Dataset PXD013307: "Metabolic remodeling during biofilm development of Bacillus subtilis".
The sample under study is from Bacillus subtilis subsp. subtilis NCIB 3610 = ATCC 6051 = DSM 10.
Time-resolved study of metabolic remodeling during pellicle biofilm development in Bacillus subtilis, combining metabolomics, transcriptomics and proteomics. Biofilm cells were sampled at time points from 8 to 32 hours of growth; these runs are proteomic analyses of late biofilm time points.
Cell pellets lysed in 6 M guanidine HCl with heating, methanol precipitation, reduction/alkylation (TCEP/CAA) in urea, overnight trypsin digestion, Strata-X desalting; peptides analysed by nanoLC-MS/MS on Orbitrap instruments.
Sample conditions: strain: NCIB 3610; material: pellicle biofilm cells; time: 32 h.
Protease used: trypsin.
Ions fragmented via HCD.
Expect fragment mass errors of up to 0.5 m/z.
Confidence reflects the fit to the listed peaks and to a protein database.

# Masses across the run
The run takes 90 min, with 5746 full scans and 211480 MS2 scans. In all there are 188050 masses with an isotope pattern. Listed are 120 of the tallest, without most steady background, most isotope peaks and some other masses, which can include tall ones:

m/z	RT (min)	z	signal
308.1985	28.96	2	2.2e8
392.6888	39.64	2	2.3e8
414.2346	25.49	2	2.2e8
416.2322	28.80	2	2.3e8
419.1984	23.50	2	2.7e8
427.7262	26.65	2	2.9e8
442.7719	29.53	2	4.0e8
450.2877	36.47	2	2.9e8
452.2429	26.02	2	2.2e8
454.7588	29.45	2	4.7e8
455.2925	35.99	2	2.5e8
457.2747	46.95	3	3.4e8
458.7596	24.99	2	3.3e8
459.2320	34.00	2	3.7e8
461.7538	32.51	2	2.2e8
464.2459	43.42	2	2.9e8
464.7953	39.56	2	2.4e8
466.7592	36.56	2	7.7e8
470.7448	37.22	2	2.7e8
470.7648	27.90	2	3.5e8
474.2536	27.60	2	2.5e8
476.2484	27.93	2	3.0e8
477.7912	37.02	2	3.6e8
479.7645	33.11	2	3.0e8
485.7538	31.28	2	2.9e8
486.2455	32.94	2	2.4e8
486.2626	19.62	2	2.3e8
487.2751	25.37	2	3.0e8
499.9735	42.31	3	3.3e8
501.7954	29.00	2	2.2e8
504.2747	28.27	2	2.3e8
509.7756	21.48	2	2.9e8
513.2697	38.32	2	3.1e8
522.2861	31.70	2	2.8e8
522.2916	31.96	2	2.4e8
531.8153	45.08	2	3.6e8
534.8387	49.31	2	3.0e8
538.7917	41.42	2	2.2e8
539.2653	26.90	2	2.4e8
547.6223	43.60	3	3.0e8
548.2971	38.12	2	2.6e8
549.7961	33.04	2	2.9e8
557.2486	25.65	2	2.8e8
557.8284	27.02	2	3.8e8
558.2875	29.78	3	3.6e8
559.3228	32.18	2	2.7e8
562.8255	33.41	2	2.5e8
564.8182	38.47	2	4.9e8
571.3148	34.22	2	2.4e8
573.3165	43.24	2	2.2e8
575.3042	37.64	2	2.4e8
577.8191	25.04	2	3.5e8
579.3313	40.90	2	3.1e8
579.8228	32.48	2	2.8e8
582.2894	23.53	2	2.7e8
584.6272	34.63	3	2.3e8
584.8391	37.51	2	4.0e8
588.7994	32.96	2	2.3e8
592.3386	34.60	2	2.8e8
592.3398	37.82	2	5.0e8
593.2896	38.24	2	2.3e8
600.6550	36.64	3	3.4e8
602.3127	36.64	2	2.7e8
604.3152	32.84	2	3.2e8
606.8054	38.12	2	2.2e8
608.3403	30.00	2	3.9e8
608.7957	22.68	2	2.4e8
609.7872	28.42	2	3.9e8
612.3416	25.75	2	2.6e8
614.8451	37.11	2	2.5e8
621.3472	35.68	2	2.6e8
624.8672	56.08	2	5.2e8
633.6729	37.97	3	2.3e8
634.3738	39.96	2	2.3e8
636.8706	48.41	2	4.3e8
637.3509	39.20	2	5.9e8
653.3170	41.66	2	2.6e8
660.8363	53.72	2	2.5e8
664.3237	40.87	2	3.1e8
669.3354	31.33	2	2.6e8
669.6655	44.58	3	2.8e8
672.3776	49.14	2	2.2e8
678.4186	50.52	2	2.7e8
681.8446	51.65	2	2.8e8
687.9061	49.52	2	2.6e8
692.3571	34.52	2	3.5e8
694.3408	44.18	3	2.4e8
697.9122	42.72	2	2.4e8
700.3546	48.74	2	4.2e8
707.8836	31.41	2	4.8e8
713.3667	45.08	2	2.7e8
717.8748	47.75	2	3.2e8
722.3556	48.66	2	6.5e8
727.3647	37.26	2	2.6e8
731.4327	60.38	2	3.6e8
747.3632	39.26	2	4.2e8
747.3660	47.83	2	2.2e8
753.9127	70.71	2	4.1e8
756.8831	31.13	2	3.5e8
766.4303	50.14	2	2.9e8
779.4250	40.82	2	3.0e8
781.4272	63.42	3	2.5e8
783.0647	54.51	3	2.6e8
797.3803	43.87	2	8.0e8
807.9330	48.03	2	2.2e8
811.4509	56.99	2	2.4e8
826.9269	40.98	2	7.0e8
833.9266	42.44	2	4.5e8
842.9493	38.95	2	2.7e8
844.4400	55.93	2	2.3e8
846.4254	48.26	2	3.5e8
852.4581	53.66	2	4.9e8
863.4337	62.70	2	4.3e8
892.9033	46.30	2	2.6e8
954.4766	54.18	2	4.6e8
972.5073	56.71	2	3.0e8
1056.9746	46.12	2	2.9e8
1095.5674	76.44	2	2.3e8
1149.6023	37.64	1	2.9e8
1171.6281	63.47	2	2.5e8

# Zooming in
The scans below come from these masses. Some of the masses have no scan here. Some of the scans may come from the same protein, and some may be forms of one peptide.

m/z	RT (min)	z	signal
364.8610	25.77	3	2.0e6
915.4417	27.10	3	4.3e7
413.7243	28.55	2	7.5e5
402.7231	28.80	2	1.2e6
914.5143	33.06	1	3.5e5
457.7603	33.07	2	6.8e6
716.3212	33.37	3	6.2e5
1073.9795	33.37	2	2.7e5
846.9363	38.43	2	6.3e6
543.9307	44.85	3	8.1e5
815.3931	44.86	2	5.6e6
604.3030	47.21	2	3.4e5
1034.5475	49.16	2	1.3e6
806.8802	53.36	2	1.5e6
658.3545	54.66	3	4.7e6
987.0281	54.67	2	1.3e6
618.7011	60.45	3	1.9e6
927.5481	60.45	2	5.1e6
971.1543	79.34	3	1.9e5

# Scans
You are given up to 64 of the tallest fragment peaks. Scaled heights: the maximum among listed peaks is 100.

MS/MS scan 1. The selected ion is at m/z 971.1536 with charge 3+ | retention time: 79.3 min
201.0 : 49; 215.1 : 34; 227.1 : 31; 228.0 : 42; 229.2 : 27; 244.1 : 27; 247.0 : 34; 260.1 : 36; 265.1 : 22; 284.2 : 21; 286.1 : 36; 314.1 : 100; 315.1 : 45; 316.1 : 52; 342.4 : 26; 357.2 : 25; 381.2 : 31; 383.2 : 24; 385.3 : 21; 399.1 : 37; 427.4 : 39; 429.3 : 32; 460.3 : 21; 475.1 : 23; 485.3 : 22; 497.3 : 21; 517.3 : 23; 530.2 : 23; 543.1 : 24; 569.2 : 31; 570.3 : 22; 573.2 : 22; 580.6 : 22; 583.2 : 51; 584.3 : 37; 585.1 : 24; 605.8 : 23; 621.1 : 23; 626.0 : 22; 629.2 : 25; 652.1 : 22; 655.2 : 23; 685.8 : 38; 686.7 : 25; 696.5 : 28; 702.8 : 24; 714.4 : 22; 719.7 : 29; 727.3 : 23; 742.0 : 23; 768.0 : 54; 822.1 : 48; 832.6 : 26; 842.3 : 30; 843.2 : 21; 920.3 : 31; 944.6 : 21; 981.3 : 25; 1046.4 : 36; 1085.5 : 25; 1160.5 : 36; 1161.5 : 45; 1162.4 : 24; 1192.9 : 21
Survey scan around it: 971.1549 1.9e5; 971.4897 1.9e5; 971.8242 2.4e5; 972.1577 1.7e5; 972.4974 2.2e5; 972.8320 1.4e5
What each peak is: 260.1 (y2 +LK), 583.2 (y4 +HW), 696.5 (y5 +L), 1160.5 (y9), 832.6 (y13(2+)), 1085.5 (y17(2+)), 314.1 (b3 +LAE), 427.4 (b4 +I), 629.2 (b6 +SD), 286.1 (a3)
Ranking:
1. LAEISDIITYEFENIDYDALHWLK, 90%
From: N5-carboxyaminoimidazole ribonucleotide synthase (purK, P12045)

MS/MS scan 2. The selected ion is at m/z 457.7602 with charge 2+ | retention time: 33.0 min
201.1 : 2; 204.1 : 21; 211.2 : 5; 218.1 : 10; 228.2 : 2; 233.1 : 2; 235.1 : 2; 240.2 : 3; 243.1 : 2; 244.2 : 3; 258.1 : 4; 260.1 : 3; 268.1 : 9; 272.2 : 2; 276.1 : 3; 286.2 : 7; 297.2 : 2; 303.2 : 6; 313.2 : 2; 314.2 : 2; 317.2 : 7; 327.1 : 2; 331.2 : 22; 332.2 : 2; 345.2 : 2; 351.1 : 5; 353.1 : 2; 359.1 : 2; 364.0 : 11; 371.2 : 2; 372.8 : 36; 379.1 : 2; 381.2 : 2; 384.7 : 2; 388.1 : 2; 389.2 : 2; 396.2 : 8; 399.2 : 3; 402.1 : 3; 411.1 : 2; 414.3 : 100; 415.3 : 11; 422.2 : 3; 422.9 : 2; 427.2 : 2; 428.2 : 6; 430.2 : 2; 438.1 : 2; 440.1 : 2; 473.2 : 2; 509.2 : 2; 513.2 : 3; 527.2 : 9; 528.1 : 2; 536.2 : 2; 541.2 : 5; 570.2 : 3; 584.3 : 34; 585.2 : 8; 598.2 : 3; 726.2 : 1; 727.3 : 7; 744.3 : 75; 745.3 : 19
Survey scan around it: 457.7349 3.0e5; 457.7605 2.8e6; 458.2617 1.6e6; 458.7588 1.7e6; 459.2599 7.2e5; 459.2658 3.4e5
What each peak is: 204.1 (y2 +GK), 317.2 (y3 +L), 414.3 (y4 +P), 527.2 (y5 +L), 584.3 (y6 +G), 744.3 (y7 +C[+57.0215]), 372.8 (y7(2+)), 422.2 (y8(2+) +V), 331.2 (b3 +AVC[+57.0215]), 388.1 (b4 +G), 598.2 (b6 +LP), 396.2 (y4-H2O), 727.3 (y7-NH3), 303.2 (a3), 473.2 (a5), 570.2 (a6), 415.3 (y4+i), 528.1 (y5+i), 585.2 (y6+i), 745.3 (y7+i)
Ranking:
1. AVC[+57.0215]GLPLGK, 99%
From: N5-carboxyaminoimidazole ribonucleotide synthase (purK, P12045)

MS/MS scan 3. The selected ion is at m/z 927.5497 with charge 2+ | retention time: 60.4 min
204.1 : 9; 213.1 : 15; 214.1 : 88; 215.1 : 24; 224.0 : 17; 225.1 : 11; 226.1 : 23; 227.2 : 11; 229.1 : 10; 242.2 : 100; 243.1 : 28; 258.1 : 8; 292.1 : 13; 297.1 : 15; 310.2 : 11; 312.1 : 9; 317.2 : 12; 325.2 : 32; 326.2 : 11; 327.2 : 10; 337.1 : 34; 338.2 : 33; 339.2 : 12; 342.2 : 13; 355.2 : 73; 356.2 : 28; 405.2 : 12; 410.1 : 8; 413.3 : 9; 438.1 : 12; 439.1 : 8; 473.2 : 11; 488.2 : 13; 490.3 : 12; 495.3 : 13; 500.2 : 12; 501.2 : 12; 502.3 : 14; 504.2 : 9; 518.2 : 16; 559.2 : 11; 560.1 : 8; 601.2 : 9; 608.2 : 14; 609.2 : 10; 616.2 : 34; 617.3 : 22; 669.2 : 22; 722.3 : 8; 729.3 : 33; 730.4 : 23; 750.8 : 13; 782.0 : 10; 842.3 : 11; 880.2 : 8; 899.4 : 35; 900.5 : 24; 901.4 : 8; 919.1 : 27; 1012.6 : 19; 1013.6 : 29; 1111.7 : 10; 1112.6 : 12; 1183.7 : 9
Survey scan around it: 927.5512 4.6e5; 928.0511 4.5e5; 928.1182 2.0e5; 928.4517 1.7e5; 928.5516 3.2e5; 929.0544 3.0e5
What each peak is: 204.1 (y2 +GK), 317.2 (y3 +L), 502.3 (y5 +GQ), 559.2 (y6 +G), 616.2 (y7 +G), 729.3 (y8 +I), 899.4 (y10 +GI), 1111.7 (y12 +VI), 242.2 (b2 +QI), 355.2 (b3 +I), 518.2 (b4 +Y), 224.0 (b2-H2O), 337.1 (b3-H2O), 500.2 (b4-H2O), 214.1 (a2), 490.3 (a4), 842.3 (b8 or y9), 1012.6 (y11 or b10), 900.5 (y10+i)
Ranking:
1. QIIYPGAVIGIIGGGQLGK, 99%
From: N5-carboxyaminoimidazole ribonucleotide synthase (purK, P12045)

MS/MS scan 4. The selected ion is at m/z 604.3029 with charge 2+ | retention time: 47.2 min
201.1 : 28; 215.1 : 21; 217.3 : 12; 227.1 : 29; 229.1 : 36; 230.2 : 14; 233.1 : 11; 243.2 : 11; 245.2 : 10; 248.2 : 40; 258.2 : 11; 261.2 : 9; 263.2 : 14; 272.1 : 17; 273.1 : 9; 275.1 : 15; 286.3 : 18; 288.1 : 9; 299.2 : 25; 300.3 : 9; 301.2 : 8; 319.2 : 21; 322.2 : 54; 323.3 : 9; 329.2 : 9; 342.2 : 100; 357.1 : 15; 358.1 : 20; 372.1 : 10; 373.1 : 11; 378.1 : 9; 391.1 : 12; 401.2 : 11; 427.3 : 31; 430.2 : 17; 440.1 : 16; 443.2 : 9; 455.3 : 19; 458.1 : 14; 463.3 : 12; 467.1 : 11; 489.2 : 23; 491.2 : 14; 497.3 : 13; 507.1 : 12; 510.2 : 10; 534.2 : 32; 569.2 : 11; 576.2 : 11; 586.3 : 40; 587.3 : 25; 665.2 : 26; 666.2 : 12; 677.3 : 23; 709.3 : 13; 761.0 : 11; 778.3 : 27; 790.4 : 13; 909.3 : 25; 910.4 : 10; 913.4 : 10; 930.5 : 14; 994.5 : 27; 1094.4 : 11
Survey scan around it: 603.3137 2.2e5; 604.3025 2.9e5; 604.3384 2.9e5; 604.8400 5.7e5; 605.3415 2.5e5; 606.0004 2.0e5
What each peak is: 322.2 (y2 +FR), 534.2 (y4 +PD), 665.2 (y5 +M), 778.3 (y6 +L), 909.3 (y7 +M), 455.3 (y7(2+)), 1094.4 (y9 +GQ), 299.2 (b3 +LGQ), 430.2 (b4 +M), 666.2 (y5+i), 910.4 (y7+i)
Ranking:
1. LGQMLMPDFR, 90%
From: Beta-hexosaminidase (nagZ, P40406)

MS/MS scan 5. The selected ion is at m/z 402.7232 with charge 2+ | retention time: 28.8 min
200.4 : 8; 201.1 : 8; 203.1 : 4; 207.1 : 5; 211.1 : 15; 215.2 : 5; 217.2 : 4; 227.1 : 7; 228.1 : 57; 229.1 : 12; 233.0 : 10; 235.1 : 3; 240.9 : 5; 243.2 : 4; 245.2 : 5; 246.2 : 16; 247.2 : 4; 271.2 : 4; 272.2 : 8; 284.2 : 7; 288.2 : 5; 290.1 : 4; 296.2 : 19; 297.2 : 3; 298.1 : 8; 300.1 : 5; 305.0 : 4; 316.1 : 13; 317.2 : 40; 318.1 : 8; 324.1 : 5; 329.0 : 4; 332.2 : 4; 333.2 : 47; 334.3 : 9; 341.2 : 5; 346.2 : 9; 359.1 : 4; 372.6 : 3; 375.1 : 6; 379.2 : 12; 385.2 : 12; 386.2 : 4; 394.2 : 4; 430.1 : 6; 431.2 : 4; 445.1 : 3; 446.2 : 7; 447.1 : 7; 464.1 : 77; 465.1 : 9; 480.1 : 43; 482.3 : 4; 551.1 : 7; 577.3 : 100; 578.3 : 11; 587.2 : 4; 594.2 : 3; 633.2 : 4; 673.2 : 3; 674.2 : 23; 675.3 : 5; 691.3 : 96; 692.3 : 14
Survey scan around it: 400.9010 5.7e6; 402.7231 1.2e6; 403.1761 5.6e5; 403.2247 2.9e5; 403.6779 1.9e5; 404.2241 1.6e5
What each peak is: 246.2 (y2 +AR), 333.2 (y3 +S), 464.1 (y4 +M), 577.3 (y5 +I), 691.3 (y6 +N), 346.2 (y6(2+)), 228.1 (b2 +IN), 341.2 (b3 +I), 316.1 (y3-NH3), 446.2 (y4-H2O), 674.2 (y6-NH3), 211.1 (b2-NH3), 324.1 (b3-NH3), 465.1 (y4+i), 578.3 (y5+i), 675.3 (y6-NH3+i), 692.3 (y6+i)
Ranking:
1. INIMSAR, 98%
From: Uncharacterized MFS-type transporter YfmI (yfmI, O34440)

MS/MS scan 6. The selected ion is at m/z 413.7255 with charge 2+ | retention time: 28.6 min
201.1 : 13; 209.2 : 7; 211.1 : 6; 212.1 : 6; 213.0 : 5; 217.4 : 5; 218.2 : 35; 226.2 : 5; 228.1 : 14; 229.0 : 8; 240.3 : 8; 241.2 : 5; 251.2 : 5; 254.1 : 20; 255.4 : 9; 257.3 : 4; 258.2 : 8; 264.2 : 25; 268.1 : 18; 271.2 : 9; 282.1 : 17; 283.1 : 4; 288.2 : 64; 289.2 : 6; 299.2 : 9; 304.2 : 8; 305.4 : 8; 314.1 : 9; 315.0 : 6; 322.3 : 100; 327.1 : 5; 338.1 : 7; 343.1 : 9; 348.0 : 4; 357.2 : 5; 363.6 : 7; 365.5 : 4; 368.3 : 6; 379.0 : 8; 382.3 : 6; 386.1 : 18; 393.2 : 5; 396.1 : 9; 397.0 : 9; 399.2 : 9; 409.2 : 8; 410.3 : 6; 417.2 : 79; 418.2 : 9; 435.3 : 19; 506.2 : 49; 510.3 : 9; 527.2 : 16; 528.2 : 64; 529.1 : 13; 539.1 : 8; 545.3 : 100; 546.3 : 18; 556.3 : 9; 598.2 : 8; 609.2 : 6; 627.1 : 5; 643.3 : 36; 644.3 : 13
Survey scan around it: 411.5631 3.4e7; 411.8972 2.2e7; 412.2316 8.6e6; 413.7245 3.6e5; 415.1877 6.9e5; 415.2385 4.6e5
What each peak is: 288.2 (y2 +LR), 417.2 (y3 +E), 545.3 (y4 +Q), 644.3 (y5 +V), 282.1 (b3 +[-17.0265]-QAV), 271.2 (y2-NH3), 399.2 (y3-H2O), 393.2 (b4-NH3), 254.1 (a3), 264.2 (b3-H2O or y4-H2O(2+)), 418.2 (y3+i), 546.3 (y4+i)
Ranking:
1. [-17.0265]-QAVQELR, 95%
From: N5-carboxyaminoimidazole ribonucleotide synthase (purK, P12045)

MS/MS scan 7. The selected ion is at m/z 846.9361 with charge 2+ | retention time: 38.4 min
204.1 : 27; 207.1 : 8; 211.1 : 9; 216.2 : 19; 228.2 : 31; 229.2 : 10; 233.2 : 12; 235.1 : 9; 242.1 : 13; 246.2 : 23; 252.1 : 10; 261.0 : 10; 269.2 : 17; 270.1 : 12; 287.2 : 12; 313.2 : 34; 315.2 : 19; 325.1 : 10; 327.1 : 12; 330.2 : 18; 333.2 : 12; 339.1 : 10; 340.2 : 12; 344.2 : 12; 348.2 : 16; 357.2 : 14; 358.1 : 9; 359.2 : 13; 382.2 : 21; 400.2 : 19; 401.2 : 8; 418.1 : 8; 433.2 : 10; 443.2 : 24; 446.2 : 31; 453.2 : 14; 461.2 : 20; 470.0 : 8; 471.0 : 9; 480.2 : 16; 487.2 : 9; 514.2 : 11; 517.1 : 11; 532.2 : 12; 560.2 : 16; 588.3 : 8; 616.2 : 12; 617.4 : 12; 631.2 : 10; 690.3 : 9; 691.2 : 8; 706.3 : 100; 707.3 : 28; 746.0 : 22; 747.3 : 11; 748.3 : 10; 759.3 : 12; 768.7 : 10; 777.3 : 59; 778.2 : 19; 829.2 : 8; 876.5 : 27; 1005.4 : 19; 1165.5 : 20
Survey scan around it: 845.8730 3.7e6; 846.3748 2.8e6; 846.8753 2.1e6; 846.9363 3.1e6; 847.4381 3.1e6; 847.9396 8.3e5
What each peak is: 246.2 (y2 +VK), 359.2 (y3 +I), 446.2 (y4 +S), 706.3 (y6 +PY), 777.3 (y7 +A), 876.5 (y8 +V), 1005.4 (y9 +E), 1165.5 (y10 +C[+57.0215]), 313.2 (b3 +AIQ), 400.2 (b4 +S), 471.0 (b5 +A), 228.2 (y2-H2O), 382.2 (b4-H2O), 453.2 (b5-H2O), 443.2 (a5), 707.3 (y6+i), 778.2 (y7+i)
Ranking:
1. AIQSAGC[+57.0215]EVAPYSIVK, 99%
From: N5-carboxyaminoimidazole ribonucleotide synthase (purK, P12045)

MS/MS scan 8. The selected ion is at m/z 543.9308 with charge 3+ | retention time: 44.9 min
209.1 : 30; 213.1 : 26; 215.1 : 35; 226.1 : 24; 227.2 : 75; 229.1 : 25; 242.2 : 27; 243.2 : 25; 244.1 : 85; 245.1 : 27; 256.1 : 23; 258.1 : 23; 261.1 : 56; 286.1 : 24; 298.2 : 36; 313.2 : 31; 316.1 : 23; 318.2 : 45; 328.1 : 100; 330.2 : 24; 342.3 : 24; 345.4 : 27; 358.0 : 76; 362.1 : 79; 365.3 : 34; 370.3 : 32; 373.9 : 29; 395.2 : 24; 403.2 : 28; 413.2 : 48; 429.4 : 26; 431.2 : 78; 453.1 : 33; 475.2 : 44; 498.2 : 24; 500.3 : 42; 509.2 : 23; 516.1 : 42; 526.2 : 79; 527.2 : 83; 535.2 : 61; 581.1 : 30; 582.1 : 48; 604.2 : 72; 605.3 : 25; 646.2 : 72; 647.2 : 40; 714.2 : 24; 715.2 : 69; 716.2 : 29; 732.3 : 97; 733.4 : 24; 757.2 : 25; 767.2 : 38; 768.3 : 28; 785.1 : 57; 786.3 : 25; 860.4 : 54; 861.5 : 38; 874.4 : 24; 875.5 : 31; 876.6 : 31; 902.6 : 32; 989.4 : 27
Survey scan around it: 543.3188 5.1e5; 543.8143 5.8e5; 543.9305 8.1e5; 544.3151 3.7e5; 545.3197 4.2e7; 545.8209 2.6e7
What each peak is: 261.1 (y2 +NK), 362.1 (y3 +T), 475.2 (y4 +I), 604.2 (y5 +E), 732.3 (y6 +Q), 516.1 (y8(2+) +WI), 226.1 (b2 +QP), 209.1 (b2-NH3), 581.1 (y9(2+) or b5-H2O), 605.3 (y5+i), 733.4 (y6+i)
Ranking:
1. QPEDEWIQEITNK, 99%
From: N5-carboxyaminoimidazole ribonucleotide synthase (purK, P12045)

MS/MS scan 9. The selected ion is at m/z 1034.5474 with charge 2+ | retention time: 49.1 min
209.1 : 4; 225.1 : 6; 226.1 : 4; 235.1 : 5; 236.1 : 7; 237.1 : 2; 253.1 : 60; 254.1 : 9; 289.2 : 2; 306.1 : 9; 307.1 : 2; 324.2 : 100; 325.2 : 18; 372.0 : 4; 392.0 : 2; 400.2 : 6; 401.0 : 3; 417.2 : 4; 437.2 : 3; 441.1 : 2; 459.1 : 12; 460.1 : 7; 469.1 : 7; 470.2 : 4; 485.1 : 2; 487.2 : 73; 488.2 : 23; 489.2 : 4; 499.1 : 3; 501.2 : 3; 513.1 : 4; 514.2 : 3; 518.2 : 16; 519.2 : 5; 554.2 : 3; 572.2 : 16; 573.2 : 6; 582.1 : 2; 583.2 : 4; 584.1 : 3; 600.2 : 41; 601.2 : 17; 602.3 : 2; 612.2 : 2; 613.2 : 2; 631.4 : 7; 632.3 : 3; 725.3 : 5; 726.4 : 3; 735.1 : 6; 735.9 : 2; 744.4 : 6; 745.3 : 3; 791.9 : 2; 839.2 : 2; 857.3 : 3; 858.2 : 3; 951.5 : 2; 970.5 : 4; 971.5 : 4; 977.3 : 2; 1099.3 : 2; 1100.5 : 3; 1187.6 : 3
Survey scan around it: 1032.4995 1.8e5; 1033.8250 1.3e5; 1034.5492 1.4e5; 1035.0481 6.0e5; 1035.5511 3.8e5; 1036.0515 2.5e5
What each peak is: 289.2 (y2 +NR), 417.2 (y3 +Q), 518.2 (y4 +T), 631.4 (y5 +I), 744.4 (y6 +L), 970.5 (y8 +LL), 253.1 (b2 +DH), 324.2 (b3 +A), 487.2 (b4 +Y), 600.2 (b5 +L), 400.2 (y3-NH3), 501.2 (y4-NH3), 235.1 (b2-H2O), 306.1 (b3-H2O), 469.1 (b4-H2O), 582.1 (b5-H2O), 951.5 (b9-H2O), 225.1 (a2), 459.1 (a4), 572.2 (a5), 488.2 (b4+i), 519.2 (y4+i), 601.2 (b5+i), 632.3 (y5+i), 745.3 (y6+i)
Ranking:
1. DHAYLPQGSELLLITQNR, 99%
From: N5-carboxyaminoimidazole ribonucleotide synthase (purK, P12045)

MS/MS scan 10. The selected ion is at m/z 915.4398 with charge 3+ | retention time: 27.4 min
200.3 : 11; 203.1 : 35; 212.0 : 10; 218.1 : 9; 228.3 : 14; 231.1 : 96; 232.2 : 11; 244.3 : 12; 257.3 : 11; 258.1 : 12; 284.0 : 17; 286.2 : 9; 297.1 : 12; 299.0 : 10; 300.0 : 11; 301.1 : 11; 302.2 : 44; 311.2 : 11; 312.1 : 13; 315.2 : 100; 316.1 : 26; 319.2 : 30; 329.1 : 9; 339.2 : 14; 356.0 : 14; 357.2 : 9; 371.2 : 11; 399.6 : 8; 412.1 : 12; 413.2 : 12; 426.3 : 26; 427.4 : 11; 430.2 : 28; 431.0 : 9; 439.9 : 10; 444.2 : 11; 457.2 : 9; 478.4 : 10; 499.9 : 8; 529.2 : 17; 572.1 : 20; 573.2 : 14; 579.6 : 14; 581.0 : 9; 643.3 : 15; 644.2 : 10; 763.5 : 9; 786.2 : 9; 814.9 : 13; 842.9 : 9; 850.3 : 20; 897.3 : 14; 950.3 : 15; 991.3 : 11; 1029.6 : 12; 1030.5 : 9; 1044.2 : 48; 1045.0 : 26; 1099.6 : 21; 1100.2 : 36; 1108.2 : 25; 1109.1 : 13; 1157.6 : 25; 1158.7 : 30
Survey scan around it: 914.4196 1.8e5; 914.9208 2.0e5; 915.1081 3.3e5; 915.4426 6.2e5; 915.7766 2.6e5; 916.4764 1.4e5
What each peak is: 218.1 (y2 +AK), 315.2 (y3 +P), 444.2 (y4 +E), 572.1 (y5 +Q), 643.3 (y6 +A), 786.2 (y14(2+)), 850.3 (y16(2+) +AG), 1044.2 (y20(2+)), 1108.2 (y21(2+) +Q), 231.1 (b2 +TE), 302.2 (b3 +A), 430.2 (b4 +Q), 529.2 (b5 +V), 412.1 (b4-H2O), 413.2 (b4-NH3), 203.1 (a2), 814.9 (y15(2+) or y23(3+)), 1157.6 (y10 or y22(2+)), 431.0 (b4+i)
Ranking:
1. TEAQVQSTAEAGQDVAKEEQAQEPAK with an M+1 precursor, 90%
From: Dihydrolipoyllysine-residue acetyltransferase component of pyruvate dehydrogenase complex (pdhC, P21883)

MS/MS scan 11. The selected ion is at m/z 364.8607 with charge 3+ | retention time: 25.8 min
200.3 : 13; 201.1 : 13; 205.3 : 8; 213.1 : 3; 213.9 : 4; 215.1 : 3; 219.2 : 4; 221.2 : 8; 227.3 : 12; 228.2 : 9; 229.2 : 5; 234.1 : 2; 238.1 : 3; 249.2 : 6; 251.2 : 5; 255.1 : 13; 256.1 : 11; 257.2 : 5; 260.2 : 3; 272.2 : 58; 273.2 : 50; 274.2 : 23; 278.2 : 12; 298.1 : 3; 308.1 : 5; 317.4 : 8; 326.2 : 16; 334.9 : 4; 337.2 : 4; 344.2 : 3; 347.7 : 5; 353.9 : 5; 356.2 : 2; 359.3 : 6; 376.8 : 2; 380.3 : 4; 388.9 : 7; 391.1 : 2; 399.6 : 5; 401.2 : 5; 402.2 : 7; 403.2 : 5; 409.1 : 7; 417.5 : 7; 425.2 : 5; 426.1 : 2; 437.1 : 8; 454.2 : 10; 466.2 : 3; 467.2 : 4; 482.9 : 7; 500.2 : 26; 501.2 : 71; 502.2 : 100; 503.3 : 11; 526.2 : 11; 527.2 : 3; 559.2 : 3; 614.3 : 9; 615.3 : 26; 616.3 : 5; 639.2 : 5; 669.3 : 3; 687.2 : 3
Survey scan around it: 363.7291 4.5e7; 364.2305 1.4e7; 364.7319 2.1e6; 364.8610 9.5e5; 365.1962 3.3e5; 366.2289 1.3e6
What each peak is: 278.2 (y2 +MK), 425.2 (y3 +F), 526.2 (y4 +T), 454.2 (b4), 527.2 (y4+i)
Ranking:
1. KMGHITFMK, 99%
From: N5-carboxyaminoimidazole ribonucleotide synthase (purK, P12045)

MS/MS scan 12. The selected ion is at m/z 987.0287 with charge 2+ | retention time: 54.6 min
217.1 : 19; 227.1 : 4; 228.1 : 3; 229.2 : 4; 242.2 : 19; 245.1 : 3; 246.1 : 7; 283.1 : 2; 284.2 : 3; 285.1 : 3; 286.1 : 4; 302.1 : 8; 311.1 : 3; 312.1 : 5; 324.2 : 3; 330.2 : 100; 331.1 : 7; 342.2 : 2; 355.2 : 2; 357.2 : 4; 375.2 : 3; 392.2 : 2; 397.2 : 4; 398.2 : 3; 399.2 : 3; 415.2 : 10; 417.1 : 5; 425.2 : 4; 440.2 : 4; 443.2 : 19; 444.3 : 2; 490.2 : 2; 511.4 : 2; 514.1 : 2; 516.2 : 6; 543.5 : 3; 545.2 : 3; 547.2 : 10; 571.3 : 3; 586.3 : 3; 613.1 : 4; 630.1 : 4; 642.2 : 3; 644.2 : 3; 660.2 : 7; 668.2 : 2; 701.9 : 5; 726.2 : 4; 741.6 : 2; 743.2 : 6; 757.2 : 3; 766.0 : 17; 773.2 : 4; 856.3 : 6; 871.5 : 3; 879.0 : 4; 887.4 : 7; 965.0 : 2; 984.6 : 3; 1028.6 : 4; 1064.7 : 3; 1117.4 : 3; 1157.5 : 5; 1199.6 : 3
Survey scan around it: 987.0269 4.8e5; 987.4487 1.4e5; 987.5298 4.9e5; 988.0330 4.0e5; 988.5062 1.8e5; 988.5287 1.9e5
What each peak is: 246.1 (y2 +VK), 375.2 (y3 +E), 490.2 (y4 +D), 547.2 (y5 +G), 660.2 (y6 +L), 887.4 (y8 +NL), 1117.4 (y10 +MV), 766.0 (y14(2+)), 217.1 (b2 +TD), 330.2 (b3 +L), 443.2 (b4 +L), 571.3 (b5 +K), 856.3 (b8 +PGM), 357.2 (y3-H2O), 312.1 (b3-H2O), 425.2 (b4-H2O), 302.1 (a3), 415.2 (a4), 444.3 (b4+i)
Ranking:
1. TDLLKPGMMVNLLGDEVK, 99%
From: N5-carboxyaminoimidazole ribonucleotide synthase (purK, P12045)

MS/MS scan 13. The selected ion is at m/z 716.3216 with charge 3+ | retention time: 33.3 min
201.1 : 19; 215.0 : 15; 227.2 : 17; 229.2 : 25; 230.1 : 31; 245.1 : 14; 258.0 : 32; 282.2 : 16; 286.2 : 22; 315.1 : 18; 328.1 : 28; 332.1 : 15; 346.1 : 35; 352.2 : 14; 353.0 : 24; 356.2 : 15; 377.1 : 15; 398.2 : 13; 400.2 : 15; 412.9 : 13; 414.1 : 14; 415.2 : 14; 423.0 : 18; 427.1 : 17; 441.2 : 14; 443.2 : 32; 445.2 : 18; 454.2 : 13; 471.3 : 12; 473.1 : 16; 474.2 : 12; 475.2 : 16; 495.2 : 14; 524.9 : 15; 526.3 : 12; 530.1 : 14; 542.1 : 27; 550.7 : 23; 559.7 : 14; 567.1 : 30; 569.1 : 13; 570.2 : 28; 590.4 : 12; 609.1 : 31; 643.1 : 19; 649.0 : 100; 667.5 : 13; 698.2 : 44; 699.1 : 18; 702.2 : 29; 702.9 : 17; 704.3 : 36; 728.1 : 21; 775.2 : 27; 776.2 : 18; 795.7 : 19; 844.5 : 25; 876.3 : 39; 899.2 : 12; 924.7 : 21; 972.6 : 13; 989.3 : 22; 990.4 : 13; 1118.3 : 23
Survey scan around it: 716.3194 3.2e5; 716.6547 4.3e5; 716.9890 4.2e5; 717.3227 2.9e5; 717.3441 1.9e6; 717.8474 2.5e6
What each peak is: 567.1 (y4), 704.3 (y5 +H), 775.2 (y6 +A), 876.3 (y7 +T), 989.3 (y8 +I), 495.2 (y8(2+)), 1118.3 (y9 +E), 559.7 (y9(2+)), 609.1 (y10(2+) +V), 702.2 (y12(2+) +AD), 844.5 (y15(2+) +GQV), 649.0 (y17(3+) +PC[+57.0215]), 990.4 (y8+i)
Ranking:
1. DSPC[+57.0215]GQVADVEITAHYNDR, 99%
From: N5-carboxyaminoimidazole ribonucleotide synthase (purK, P12045)

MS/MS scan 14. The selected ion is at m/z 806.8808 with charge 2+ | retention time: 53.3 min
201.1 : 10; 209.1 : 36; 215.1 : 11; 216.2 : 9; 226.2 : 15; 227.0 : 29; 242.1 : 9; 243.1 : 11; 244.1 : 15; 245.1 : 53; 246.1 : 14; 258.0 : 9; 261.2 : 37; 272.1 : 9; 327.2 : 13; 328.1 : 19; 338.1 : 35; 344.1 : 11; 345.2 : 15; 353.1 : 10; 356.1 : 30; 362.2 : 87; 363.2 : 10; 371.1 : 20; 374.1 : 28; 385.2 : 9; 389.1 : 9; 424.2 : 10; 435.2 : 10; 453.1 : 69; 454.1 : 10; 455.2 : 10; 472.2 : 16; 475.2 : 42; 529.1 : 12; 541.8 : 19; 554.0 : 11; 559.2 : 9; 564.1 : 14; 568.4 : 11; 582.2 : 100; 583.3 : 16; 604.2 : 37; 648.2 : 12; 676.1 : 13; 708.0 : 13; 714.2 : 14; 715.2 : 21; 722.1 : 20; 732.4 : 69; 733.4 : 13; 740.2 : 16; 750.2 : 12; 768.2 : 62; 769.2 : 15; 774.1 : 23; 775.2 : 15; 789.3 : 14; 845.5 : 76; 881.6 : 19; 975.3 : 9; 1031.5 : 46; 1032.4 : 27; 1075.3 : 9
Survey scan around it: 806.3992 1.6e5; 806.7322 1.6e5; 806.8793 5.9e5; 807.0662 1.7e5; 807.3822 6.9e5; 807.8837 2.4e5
Compared with scan 8, this peptide measures about 17.02 Da lighter. Shared peaks include scan 8's y2, y3, y4, y5 and y6. Moved by the same mass: scan 8's b2 to 209.1.
What each peak is: 261.2 (y2 +NK), 362.2 (y3 +T), 475.2 (y4 +I), 604.2 (y5 +E), 732.4 (y6 +Q), 845.5 (y7 +I), 1031.5 (y8 +W), 209.1 (b2 +[-17.0265]-QP), 338.1 (b3 +E), 453.1 (b4 +D), 582.2 (b5 +E), 768.2 (b6 +W), 243.1 (y2-H2O), 244.1 (y2-NH3), 435.2 (b4-H2O), 750.2 (b6-H2O), 740.2 (a6), 363.2 (y3+i), 454.1 (b4+i), 583.3 (b5+i), 733.4 (y6+i), 769.2 (b6+i), 1032.4 (y8+i)
Ranking:
1. [-17.0265]-QPEDEWIQEITNK, 99%
From: N5-carboxyaminoimidazole ribonucleotide synthase (purK, P12045)

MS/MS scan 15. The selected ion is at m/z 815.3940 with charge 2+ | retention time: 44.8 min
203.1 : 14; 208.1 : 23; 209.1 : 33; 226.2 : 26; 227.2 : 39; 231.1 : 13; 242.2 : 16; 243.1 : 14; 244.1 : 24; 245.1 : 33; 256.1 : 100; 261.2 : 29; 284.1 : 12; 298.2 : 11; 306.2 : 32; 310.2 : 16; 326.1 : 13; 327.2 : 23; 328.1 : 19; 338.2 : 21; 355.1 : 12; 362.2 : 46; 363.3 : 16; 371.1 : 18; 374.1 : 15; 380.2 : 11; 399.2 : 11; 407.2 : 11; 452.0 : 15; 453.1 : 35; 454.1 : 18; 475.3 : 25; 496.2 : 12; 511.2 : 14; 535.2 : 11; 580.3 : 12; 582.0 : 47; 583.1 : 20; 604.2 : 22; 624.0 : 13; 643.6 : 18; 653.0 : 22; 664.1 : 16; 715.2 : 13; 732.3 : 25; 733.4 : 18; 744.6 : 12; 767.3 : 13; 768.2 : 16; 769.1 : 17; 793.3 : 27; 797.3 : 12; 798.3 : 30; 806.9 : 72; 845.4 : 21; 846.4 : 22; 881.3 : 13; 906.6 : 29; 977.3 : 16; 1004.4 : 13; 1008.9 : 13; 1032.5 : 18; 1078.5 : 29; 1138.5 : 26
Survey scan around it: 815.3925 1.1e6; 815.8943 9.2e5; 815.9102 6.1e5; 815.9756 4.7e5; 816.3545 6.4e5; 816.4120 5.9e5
The same neutral mass as scan 8, in a different charge state and at about the same time. Recurring here: that scan's b2, y2, y3, y4, y5 and y6.
What each peak is: 261.2 (y2 +NK), 362.2 (y3 +T), 475.3 (y4 +I), 604.2 (y5 +E), 732.3 (y6 +Q), 845.4 (y7 +I), 226.2 (b2 +QP), 355.1 (b3 +E), 244.1 (y2-NH3), 208.1 (b2-H2O), 209.1 (b2-NH3), 338.2 (b3-NH3), 453.1 (b4-NH3), 767.3 (b6-H2O), 768.2 (b6-NH3), 1138.5 (b9-NH3), 327.2 (a3), 363.3 (y3+i)
Ranking:
1. QPEDEWIQEITNK, 99%
From: N5-carboxyaminoimidazole ribonucleotide synthase (purK, P12045)

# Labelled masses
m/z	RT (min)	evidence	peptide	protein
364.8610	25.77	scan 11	KMGHITFMK	purK
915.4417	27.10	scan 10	TEAQVQSTAEAGQDVAKEEQAQEPAK with an M+1 precursor	pdhC
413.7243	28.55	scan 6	[-17.0265]-QAVQELR	purK
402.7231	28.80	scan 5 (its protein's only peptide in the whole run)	INIMSAR	yfmI (rests on one peptide)
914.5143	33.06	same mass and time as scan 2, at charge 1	AVC[+57.0215]GLPLGK	purK
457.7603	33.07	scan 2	AVC[+57.0215]GLPLGK	purK
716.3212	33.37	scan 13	DSPC[+57.0215]GQVADVEITAHYNDR	purK
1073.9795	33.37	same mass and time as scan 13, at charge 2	DSPC[+57.0215]GQVADVEITAHYNDR	purK
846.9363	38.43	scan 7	AIQSAGC[+57.0215]EVAPYSIVK	purK
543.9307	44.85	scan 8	QPEDEWIQEITNK	purK
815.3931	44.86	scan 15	QPEDEWIQEITNK	purK
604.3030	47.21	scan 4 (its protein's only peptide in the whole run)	LGQMLMPDFR	nagZ (rests on one peptide)
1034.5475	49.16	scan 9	DHAYLPQGSELLLITQNR	purK
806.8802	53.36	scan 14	[-17.0265]-QPEDEWIQEITNK	purK
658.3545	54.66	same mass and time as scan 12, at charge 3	TDLLKPGMMVNLLGDEVK	purK
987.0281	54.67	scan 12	TDLLKPGMMVNLLGDEVK	purK
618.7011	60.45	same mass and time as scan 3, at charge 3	QIIYPGAVIGIIGGGQLGK	purK
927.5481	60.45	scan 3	QIIYPGAVIGIIGGGQLGK	purK
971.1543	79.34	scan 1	LAEISDIITYEFENIDYDALHWLK	purK

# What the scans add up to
- Scans 1, 2, 3, 6, 7, 8, 9, 11, 12, 13, 14 and 15: 10 peptides of N5-carboxyaminoimidazole ribonucleotide synthase (purK, P12045). These scans cover residues 4-22, 43-61, 67-108, 114-129, 136-142, 296-322 and 349-370 of its 380 residues.